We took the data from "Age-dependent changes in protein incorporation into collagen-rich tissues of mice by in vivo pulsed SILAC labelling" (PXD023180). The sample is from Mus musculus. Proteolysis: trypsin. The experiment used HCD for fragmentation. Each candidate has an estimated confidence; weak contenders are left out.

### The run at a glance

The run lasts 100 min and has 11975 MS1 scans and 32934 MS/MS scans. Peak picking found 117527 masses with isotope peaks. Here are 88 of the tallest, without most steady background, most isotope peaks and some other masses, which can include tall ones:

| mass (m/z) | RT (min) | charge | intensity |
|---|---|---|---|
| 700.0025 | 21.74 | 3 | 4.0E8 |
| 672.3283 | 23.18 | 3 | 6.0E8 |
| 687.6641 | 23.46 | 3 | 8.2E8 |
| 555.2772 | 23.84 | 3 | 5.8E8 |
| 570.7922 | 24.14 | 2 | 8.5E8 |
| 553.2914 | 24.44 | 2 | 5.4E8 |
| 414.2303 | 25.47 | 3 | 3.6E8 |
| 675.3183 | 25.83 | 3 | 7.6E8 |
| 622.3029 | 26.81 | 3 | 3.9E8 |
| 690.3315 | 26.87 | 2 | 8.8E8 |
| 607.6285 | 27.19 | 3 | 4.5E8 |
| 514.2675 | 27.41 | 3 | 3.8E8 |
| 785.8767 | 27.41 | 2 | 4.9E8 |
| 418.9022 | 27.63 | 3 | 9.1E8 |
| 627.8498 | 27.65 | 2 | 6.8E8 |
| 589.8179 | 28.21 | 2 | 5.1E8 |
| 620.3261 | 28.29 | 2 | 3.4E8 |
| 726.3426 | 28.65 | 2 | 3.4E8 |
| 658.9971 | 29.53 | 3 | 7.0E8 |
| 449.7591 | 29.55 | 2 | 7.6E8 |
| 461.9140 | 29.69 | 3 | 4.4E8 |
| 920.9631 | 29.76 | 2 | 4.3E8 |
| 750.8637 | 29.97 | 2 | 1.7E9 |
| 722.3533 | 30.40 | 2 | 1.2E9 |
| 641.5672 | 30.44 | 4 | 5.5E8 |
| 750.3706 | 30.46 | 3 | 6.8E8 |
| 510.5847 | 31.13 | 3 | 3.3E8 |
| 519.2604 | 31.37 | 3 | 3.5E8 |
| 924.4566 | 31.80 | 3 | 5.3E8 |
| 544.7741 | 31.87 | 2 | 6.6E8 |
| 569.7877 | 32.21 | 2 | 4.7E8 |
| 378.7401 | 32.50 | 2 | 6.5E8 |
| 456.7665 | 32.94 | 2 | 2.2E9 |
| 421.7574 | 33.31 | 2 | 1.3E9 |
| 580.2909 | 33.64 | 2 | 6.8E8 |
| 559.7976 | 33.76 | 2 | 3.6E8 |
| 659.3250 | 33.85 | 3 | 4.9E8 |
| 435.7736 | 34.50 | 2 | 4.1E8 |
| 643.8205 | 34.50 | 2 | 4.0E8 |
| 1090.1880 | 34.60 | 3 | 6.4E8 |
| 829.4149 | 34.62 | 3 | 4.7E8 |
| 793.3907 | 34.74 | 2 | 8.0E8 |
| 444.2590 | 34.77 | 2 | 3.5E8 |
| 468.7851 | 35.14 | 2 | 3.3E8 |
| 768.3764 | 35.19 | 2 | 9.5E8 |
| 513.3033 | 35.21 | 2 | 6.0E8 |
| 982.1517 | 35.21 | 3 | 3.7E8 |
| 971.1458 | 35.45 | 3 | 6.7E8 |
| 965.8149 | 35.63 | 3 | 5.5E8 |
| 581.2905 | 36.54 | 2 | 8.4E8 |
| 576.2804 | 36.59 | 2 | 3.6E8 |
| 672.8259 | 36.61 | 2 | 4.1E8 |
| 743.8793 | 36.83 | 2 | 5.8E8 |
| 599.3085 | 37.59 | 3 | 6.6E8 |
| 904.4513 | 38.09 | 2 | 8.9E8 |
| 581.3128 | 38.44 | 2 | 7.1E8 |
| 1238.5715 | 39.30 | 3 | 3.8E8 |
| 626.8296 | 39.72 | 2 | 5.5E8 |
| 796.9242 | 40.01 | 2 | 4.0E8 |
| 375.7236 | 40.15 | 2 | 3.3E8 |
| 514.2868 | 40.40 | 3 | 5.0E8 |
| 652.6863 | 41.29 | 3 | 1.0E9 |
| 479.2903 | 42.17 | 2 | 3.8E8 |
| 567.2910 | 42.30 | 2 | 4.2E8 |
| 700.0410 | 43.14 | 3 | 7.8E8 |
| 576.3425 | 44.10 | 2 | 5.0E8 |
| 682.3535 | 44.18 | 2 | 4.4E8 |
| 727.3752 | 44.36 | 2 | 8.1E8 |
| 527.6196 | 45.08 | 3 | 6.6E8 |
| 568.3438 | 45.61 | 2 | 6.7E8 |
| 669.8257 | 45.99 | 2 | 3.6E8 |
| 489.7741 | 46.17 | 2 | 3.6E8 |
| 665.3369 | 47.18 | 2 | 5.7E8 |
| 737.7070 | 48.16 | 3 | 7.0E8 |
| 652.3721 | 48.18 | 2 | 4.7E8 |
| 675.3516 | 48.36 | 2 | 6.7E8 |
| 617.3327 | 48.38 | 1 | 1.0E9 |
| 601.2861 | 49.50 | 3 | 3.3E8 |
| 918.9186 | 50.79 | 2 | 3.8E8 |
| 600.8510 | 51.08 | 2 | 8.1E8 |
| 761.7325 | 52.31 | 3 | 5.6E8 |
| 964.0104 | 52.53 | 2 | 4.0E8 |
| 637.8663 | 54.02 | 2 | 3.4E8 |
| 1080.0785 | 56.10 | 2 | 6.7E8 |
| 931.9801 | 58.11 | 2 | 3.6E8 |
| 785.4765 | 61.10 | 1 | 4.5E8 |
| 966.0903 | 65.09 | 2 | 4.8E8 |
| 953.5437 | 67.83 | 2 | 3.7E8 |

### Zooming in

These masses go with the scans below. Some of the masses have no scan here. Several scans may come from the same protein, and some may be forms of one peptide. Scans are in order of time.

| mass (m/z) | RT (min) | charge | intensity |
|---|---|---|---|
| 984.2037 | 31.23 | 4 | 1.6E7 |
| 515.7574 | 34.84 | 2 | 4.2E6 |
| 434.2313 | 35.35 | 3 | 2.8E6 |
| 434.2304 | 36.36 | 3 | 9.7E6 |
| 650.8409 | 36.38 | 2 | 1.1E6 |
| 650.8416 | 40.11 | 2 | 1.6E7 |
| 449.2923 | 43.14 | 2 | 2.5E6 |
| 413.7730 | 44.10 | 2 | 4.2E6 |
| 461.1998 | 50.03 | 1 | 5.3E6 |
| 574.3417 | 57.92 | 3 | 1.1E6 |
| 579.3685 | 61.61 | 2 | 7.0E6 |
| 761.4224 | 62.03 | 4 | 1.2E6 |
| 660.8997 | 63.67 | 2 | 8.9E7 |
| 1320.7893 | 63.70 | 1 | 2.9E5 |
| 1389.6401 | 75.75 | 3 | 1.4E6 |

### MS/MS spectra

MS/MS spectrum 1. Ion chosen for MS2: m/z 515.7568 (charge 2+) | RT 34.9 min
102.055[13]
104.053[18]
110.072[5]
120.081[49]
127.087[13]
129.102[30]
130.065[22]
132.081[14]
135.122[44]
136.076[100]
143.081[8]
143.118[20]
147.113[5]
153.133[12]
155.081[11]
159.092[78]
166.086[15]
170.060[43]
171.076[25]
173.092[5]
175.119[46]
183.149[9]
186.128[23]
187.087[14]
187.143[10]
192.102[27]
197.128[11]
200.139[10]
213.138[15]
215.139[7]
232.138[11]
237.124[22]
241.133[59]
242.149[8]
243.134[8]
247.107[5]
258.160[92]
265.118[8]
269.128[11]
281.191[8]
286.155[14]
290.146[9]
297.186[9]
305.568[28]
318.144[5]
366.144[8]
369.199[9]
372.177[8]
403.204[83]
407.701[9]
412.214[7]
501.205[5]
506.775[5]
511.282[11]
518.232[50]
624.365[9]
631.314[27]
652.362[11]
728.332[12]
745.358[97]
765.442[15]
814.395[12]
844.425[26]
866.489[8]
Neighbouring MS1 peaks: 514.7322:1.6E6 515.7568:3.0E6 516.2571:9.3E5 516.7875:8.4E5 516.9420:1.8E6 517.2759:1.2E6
Peak identities: {"175.12": "y1 +R", "403.20": "y3 +NN", "518.23": "y4 +D", "631.31": "y5 +L", "745.36": "y6 +N", "844.43": "y7 +V", "286.16": "b2 +WV", "501.21": "y4-NH3", "728.33": "y6-NH3", "258.16": "a2", "159.09": "imm(W)"}
Best candidate: WVNLDNNR (near certain, 99%)
Source protein: Prolargin (Prelp, Q9JK53)

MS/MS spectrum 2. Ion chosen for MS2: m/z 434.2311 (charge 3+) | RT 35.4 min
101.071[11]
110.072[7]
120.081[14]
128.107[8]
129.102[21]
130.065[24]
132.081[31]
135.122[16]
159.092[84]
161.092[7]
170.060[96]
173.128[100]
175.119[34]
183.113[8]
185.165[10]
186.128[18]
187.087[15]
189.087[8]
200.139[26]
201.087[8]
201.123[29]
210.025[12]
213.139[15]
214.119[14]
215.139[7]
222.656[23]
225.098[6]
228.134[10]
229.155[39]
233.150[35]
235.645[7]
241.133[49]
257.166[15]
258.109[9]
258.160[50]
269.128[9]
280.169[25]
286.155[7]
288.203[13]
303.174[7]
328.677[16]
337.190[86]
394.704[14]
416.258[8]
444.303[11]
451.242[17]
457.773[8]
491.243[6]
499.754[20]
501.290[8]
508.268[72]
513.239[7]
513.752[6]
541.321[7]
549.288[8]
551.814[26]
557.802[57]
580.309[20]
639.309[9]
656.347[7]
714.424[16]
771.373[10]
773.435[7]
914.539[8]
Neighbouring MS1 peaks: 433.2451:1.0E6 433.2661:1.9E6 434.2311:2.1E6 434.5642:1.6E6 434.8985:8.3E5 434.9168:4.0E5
Peak identities: {"175.12": "y1 +R", "288.20": "y2 +I", "444.30": "y3 +R", "222.66": "y3++", "280.17": "y4++ +N[+0.9840]", "337.19": "y5++ +N", "394.70": "y6++ +D", "451.24": "y7++ +L", "508.27": "y8++ +N", "557.80": "y9++ +V", "286.16": "b2 +WV", "541.32": "y4-H2O", "656.35": "y5-NH3", "328.68": "y5-NH3++", "771.37": "y6-NH3", "499.75": "y8-NH3++", "549.29": "y9-NH3++", "258.16": "a2", "200.14": "int NL-CO", "214.12": "int VN", "228.13": "int NL", "159.09": "imm(W)"}
Best candidate: WVNLDNN[+0.9840]RIR (very likely, 85%) / WVNLDN[+0.9840]NRIR (long shot, 10%)
Source protein: Prolargin (Prelp, Q9JK53)

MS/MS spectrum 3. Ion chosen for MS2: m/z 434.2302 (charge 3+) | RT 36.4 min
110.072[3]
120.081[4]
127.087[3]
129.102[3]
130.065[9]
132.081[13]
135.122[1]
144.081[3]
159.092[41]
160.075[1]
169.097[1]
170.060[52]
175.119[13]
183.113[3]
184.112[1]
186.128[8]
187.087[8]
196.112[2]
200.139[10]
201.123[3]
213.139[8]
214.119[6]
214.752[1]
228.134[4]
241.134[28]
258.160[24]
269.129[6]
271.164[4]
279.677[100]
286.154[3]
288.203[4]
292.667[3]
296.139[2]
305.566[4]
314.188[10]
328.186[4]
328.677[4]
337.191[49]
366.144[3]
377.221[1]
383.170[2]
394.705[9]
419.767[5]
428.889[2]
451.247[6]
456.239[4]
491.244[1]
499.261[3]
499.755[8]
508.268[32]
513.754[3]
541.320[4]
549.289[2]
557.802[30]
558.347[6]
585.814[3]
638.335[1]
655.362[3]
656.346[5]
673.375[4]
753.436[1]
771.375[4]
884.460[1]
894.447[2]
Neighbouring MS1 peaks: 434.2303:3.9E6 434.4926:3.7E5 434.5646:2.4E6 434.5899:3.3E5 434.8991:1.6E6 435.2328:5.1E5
The same precursor as scan 2. A modification may sit on another residue here, which would move the fragments between the two sites. The peaks in common include that scan's b2, y1, y2, y5++, y6++, y7++, y8++ and y9++.
Peak identities: {"175.12": "y1 +R", "288.20": "y2 +I", "558.35": "y4 +NR", "279.68": "y4++", "673.38": "y5 +N[+0.9840]", "337.19": "y5++", "394.71": "y6++ +D", "451.25": "y7++ +L", "508.27": "y8++ +N", "557.80": "y9++ +V", "286.15": "b2 +WV", "541.32": "y4-NH3", "271.16": "y4-NH3++", "656.35": "y5-NH3", "328.68": "y5-NH3++", "771.38": "y6-NH3", "884.46": "y7-NH3", "499.26": "y8-H2O++", "499.76": "y8-NH3++", "549.29": "y9-NH3++", "383.17": "b3-NH3", "258.16": "a2", "200.14": "int NL-CO", "214.12": "int VN", "228.13": "int NL", "159.09": "imm(W)"}
Best candidate: WVNLDN[+0.9840]NRIR (near certain, 99%)
Source protein: Prolargin (Prelp, Q9JK53)

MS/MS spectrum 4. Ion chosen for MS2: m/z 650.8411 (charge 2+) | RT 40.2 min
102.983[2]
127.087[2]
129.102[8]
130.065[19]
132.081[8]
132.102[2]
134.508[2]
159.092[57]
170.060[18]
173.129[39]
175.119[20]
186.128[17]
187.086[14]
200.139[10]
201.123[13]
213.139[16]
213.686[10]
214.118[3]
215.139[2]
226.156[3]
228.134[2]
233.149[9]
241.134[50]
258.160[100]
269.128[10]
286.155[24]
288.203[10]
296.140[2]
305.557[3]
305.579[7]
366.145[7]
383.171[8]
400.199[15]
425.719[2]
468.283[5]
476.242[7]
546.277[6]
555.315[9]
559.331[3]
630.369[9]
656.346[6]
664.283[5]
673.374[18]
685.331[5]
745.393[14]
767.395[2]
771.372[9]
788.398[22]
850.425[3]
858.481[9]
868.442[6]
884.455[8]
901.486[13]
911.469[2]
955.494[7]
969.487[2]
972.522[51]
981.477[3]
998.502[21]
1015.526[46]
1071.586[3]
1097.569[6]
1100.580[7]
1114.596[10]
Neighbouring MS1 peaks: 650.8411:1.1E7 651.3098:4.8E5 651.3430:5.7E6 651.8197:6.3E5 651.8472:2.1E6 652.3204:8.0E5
Same neutral mass as scan 3, at another charge, but 4 min later. A modification may sit on another residue here, which would move the fragments between the two sites. Shared peaks include that scan's b2, y1, y2 and y5.
Peak identities: {"175.12": "y1 +R", "288.20": "y2 +I", "559.33": "y4 +NR[+0.9840]", "673.37": "y5 +N", "788.40": "y6 +D", "901.49": "y7 +L", "1015.53": "y8 +N", "1114.60": "y9 +V", "286.16": "b2 +WV", "400.20": "b3 +N", "656.35": "y5-NH3", "771.37": "y6-NH3", "884.46": "y7-NH3", "998.50": "y8-NH3", "1097.57": "y9-NH3", "383.17": "b3-NH3", "258.16": "a2", "200.14": "int NL-CO", "214.12": "int VN", "228.13": "int NL", "159.09": "imm(W)"}
Best candidate: WVNLDNNR[+0.9840]IR (near certain, 99%)
Source protein: Prolargin (Prelp, Q9JK53)

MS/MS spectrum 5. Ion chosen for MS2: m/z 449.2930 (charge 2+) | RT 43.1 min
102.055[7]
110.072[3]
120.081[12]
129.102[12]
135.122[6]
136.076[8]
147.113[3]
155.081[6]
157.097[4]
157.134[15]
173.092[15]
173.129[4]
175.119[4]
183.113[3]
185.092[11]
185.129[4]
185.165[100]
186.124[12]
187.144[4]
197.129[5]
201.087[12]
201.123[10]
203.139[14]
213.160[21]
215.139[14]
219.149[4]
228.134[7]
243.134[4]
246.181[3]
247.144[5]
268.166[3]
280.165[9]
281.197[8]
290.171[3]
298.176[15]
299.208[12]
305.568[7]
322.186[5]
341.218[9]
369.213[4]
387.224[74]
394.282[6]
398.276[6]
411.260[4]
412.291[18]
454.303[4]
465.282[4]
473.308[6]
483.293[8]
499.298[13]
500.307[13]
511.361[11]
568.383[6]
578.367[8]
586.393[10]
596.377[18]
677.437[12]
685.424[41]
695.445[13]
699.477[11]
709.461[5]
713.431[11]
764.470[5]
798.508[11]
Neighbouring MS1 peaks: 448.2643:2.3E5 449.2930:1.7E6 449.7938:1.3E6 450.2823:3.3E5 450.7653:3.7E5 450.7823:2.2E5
Peak identities: {"203.14": "y2 +LA", "290.17": "y3 +S", "387.22": "y4 +P", "500.31": "y5 +L", "685.42": "y7 +GK", "798.51": "y8 +L", "213.16": "b2 +VL", "398.28": "b4 +GK", "511.36": "b5 +L", "695.45": "b7 +PS", "185.13": "y2-H2O", "369.21": "y4-H2O", "677.44": "b7-H2O", "185.17": "a2", "157.10": "int PS-CO", "173.13": "int SL-CO", "183.11": "int SL-H2O", "185.09": "int PS", "186.12": "int GK", "201.12": "int SL", "280.17": "int LPS-H2O", "298.18": "int LPS", "299.21": "int LGK", "411.26": "int LPSL", "412.29": "int LGKL"}
Best candidate: VLGKLPSLA (near certain, 99%)
Source protein: Prolargin (Prelp, Q9JK53)

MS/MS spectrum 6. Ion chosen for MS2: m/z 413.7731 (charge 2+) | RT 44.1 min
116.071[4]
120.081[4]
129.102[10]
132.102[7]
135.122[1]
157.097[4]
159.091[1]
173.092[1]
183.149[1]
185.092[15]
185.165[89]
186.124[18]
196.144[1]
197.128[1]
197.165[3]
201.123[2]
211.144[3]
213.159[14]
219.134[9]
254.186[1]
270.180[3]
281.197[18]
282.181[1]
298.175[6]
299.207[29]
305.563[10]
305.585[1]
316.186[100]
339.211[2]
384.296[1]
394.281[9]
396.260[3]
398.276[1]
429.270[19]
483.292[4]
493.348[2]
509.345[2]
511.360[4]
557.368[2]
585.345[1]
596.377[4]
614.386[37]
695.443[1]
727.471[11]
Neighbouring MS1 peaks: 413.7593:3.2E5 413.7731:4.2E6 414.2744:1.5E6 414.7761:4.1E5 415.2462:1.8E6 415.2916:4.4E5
Against scan 5, this peptide measures about 71.04 Da lighter. Recurring here: that scan's b2, b4, b5 and b7. Moved by the same mass: that scan's y2 to 132.10 (y1 here), y3 to 219.13 (y2 here), y4 to 316.19 (y3 here), y5 to 429.27 (y4 here), y7 to 614.39 (y6 here).
Peak identities: {"132.10": "y1 +L", "219.13": "y2 +S", "316.19": "y3 +P", "429.27": "y4 +L", "557.37": "y5 +K", "614.39": "y6 +G", "727.47": "y7 +L", "213.16": "b2 +VL", "270.18": "b3 +G", "398.28": "b4 +K", "511.36": "b5 +L", "695.44": "b7 +PS", "201.12": "y2-H2O", "298.18": "y3-H2O", "596.38": "y6-H2O", "493.35": "b5-H2O", "185.17": "a2", "157.10": "int PS-CO", "183.15": "int LP-CO", "185.09": "int PS", "186.12": "int GK", "211.14": "int LP", "299.21": "int LGK", "396.26": "int GKLP"}
Best candidate: VLGKLPSL (near certain, 99%)
Source protein: Prolargin (Prelp, Q9JK53)

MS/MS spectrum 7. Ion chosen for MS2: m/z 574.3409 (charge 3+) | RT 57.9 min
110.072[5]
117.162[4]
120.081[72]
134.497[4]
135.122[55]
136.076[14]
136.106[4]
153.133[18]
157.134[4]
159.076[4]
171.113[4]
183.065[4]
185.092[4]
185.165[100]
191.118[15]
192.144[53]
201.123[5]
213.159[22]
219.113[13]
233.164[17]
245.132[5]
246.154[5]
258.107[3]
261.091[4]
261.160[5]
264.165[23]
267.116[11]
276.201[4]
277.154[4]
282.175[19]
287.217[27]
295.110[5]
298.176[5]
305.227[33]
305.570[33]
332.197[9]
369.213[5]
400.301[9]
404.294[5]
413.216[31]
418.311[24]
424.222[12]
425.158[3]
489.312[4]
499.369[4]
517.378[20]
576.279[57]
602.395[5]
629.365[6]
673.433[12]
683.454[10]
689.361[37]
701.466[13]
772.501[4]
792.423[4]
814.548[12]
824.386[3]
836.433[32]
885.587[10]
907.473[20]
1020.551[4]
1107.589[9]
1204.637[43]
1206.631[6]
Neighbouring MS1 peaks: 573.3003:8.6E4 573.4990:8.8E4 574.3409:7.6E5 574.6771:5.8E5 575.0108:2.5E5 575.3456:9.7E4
Peak identities: {"153.13": "y1 +K[+6.0201]", "282.18": "y2 +E", "413.22": "y3 +M", "576.28": "y4 +Y", "689.36": "y5 +L", "836.43": "y6 +F", "907.47": "y7 +A", "1020.55": "y8 +L", "1107.59": "y9 +S", "1204.64": "y10 +P", "213.16": "b2 +VL", "404.29": "b4 +GK[+6.0201]", "517.38": "b5 +L", "701.47": "b7 +PS", "814.55": "b8 +L", "885.59": "b9 +A", "135.12": "y1-H2O", "136.11": "y1-NH3", "264.17": "y2-H2O", "499.37": "b5-H2O", "683.45": "b7-H2O", "185.17": "a2", "171.11": "int LG", "185.09": "int PS", "191.12": "int AF-CO", "192.14": "int GK[+6.0201]", "201.12": "int SL", "219.11": "int AF", "233.16": "int FL-CO", "261.09": "int ME", "261.16": "int FL", "267.12": "int YM-CO", "277.15": "int LY", "295.11": "int YM", "298.18": "int LPS", "305.23": "int LGK[+6.0201]", "332.20": "int LAF", "369.21": "int PSLA", "418.31": "int LGK[+6.0201]L", "424.22": "int FLY", "629.37": "int PSLAFL", "120.08": "imm(F)", "136.08": "imm(Y)"}
Best candidate: VLGK[+6.0201]LPSLAFLYMEK[+6.0201] (near certain, 99%)
Source protein: Prolargin (Prelp, Q9JK53)

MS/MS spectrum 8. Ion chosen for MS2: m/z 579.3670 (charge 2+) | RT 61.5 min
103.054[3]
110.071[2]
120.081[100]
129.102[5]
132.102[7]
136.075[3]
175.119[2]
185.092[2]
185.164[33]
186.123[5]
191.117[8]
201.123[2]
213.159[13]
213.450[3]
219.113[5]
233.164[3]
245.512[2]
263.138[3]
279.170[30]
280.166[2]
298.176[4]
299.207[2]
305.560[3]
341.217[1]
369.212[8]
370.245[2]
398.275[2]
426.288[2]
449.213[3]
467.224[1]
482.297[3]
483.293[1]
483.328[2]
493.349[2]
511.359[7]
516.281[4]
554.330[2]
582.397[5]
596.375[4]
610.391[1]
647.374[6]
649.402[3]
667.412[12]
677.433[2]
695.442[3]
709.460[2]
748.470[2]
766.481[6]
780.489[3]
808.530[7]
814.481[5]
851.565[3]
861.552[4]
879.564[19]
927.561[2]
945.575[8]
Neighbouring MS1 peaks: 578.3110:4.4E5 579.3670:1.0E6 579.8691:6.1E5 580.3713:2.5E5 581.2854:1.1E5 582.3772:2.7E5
Relative to scan 5, the neutral mass is about 260.15 Da heavier. Recurring here: scan 5's b2, b4, b5 and b7. Shifted by that mass: that scan's y4 to 647.37 (y6 here), y7 to 945.58 (y9 here).
Peak identities: {"132.10": "y1 +L", "279.17": "y2 +F", "647.37": "y6", "945.58": "y9 +GKL", "213.16": "b2 +VL", "398.28": "b4 +GK", "511.36": "b5 +L", "695.44": "b7 +PS", "808.53": "b8 +L", "879.56": "b9 +A", "927.56": "y9-H2O", "493.35": "b5-H2O", "677.43": "b7-H2O", "861.55": "b9-H2O", "185.16": "a2", "851.57": "a9", "185.09": "int PS", "186.12": "int GK", "191.12": "int AF-CO", "201.12": "int SL", "219.11": "int AF", "280.17": "int LPS-H2O", "298.18": "int LPS", "299.21": "int LGK", "369.21": "int PSLA", "516.28": "int PSLAF", "120.08": "imm(F)"}
Best candidate: VLGKLPSLAFL (near certain, 99%)
Source protein: Prolargin (Prelp, Q9JK53)

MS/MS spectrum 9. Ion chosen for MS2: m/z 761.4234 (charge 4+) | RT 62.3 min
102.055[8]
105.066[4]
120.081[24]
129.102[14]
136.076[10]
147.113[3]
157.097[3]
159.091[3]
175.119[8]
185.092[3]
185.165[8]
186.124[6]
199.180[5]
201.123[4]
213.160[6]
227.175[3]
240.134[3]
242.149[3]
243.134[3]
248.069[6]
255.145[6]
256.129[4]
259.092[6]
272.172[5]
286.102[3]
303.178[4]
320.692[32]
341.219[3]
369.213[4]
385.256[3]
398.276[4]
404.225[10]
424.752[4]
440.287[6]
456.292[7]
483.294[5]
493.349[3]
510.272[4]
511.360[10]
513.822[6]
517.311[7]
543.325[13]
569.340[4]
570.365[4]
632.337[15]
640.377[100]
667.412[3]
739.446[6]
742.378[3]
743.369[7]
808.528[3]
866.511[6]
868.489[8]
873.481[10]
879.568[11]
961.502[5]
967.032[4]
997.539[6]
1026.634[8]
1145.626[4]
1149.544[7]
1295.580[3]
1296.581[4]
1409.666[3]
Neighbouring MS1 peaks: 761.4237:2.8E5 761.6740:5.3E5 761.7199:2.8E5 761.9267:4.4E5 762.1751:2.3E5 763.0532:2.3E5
Relative to scan 8, this peptide measures about 1884.95 Da heavier. Recurring here: scan 8's b2, b4, b5, b8 and b9.
Peak identities: {"175.12": "y1 +R", "272.17": "y2 +P", "385.26": "y3 +L", "456.29": "y4 +A", "543.33": "y5 +S", "640.38": "y6 +P", "320.69": "y6++", "739.45": "y7 +V", "868.49": "y8 +E", "997.54": "y9 +E", "213.16": "b2 +VL", "398.28": "b4 +GK", "511.36": "b5 +L", "808.53": "b8 +PSL", "879.57": "b9 +A", "440.29": "b9++", "1026.63": "b10 +F", "513.82": "b10++", "570.37": "b11++ +L", "967.03": "b17++", "255.15": "y2-NH3", "493.35": "b5-H2O", "185.17": "a2", "157.10": "int PS-CO", "185.09": "int PS", "186.12": "int GK", "201.12": "int SL", "242.15": "int QL", "243.13": "int LE", "256.13": "int PSA", "259.09": "int EE", "369.21": "int PSLA", "102.06": "imm(E)", "120.08": "imm(F)", "136.08": "imm(Y)"}
Best candidate: VLGKLPSLAFLYMEKNQLEEVPSALPR (near certain, 99%)
Source protein: Prolargin (Prelp, Q9JK53)

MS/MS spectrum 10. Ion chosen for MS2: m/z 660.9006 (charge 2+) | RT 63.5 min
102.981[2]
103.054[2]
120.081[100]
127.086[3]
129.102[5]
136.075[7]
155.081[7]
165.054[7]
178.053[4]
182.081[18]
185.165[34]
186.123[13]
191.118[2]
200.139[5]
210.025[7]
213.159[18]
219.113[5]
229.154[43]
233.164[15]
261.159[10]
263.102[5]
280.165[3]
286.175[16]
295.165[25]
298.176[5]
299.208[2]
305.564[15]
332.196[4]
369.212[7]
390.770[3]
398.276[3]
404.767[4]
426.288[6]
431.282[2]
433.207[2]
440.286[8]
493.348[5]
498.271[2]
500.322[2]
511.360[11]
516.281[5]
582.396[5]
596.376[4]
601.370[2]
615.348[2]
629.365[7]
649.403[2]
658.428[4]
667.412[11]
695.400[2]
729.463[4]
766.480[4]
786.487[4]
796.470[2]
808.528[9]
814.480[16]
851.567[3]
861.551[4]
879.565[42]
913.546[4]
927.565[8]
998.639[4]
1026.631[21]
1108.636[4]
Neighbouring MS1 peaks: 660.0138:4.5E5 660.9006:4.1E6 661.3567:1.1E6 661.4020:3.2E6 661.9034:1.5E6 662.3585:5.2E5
Compared with scan 8, the neutral mass is about 163.07 Da heavier. Recurring here: that scan's b2, b4, b5, b8 and b9. Moved by the same mass: scan 8's y1 to 295.17 (y2 here), y9 to 1108.64 (y10 here).
Peak identities: {"182.08": "y1 +Y", "295.17": "y2 +L", "1108.64": "y10", "213.16": "b2 +VL", "398.28": "b4 +GK", "511.36": "b5 +L", "808.53": "b8 +PSL", "404.77": "b8++", "879.57": "b9 +A", "440.29": "b9++", "1026.63": "b10 +F", "493.35": "b5-H2O", "861.55": "b9-H2O", "431.28": "b9-H2O++", "185.17": "a2", "851.57": "a9", "998.64": "a10", "186.12": "int GK", "191.12": "int AF-CO", "219.11": "int AF", "233.16": "int FL-CO", "261.16": "int FL", "280.17": "int LPS-H2O", "298.18": "int LPS", "299.21": "int LGK", "332.20": "int LAF", "369.21": "int PSLA", "516.28": "int PSLAF", "629.37": "int PSLAFL", "120.08": "imm(F)", "136.08": "imm(Y)"}
Best candidate: VLGKLPSLAFLY (near certain, 99%)
Source protein: Prolargin (Prelp, Q9JK53)

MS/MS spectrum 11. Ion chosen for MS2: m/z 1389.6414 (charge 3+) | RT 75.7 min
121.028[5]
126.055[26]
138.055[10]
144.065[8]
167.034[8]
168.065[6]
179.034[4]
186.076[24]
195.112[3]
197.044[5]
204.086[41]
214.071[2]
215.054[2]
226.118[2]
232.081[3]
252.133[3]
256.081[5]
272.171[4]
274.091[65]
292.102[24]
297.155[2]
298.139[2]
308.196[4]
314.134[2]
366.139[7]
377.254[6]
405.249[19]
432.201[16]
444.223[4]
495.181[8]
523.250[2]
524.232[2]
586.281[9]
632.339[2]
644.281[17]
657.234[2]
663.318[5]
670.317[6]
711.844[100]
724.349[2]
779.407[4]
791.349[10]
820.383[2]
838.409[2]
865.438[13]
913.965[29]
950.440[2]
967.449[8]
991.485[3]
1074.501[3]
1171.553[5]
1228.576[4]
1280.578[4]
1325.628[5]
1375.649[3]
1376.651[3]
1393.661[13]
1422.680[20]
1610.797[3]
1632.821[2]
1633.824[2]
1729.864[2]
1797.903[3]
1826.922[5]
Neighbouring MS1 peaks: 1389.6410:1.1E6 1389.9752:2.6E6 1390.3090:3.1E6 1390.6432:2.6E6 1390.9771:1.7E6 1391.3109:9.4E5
Peak identities: no assignments
Best candidate: unknown

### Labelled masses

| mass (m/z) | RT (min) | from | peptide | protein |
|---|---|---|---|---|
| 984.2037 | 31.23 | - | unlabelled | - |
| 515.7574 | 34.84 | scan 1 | WVNLDNNR | Prelp |
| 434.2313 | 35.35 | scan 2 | WVNLDNN[+0.9840]RIR (site uncertain) | Prelp |
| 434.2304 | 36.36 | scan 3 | WVNLDN[+0.9840]NRIR | Prelp |
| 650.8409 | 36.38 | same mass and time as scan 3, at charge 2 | WVNLDN[+0.9840]NRIR | Prelp |
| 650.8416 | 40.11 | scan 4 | WVNLDNNR[+0.9840]IR | Prelp |
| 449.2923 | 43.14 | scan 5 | VLGKLPSLA | Prelp |
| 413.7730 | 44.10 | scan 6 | VLGKLPSL | Prelp |
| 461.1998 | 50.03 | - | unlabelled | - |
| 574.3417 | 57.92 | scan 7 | VLGK[+6.0201]LPSLAFLYMEK[+6.0201] | Prelp |
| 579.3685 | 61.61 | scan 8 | VLGKLPSLAFL | Prelp |
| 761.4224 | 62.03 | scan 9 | VLGKLPSLAFLYMEKNQLEEVPSALPR | Prelp |
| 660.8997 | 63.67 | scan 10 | VLGKLPSLAFLY | Prelp |
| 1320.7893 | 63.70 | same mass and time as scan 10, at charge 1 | VLGKLPSLAFLY | Prelp |
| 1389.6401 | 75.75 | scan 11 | unlabelled | - |

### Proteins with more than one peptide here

- Scans 1, 2, 3, 4, 5, 6, 7, 8, 9 and 10: 8 peptides of Prolargin (Prelp, Q9JK53). These scans cover residues 126-135 and 141-167 of its 378 residues.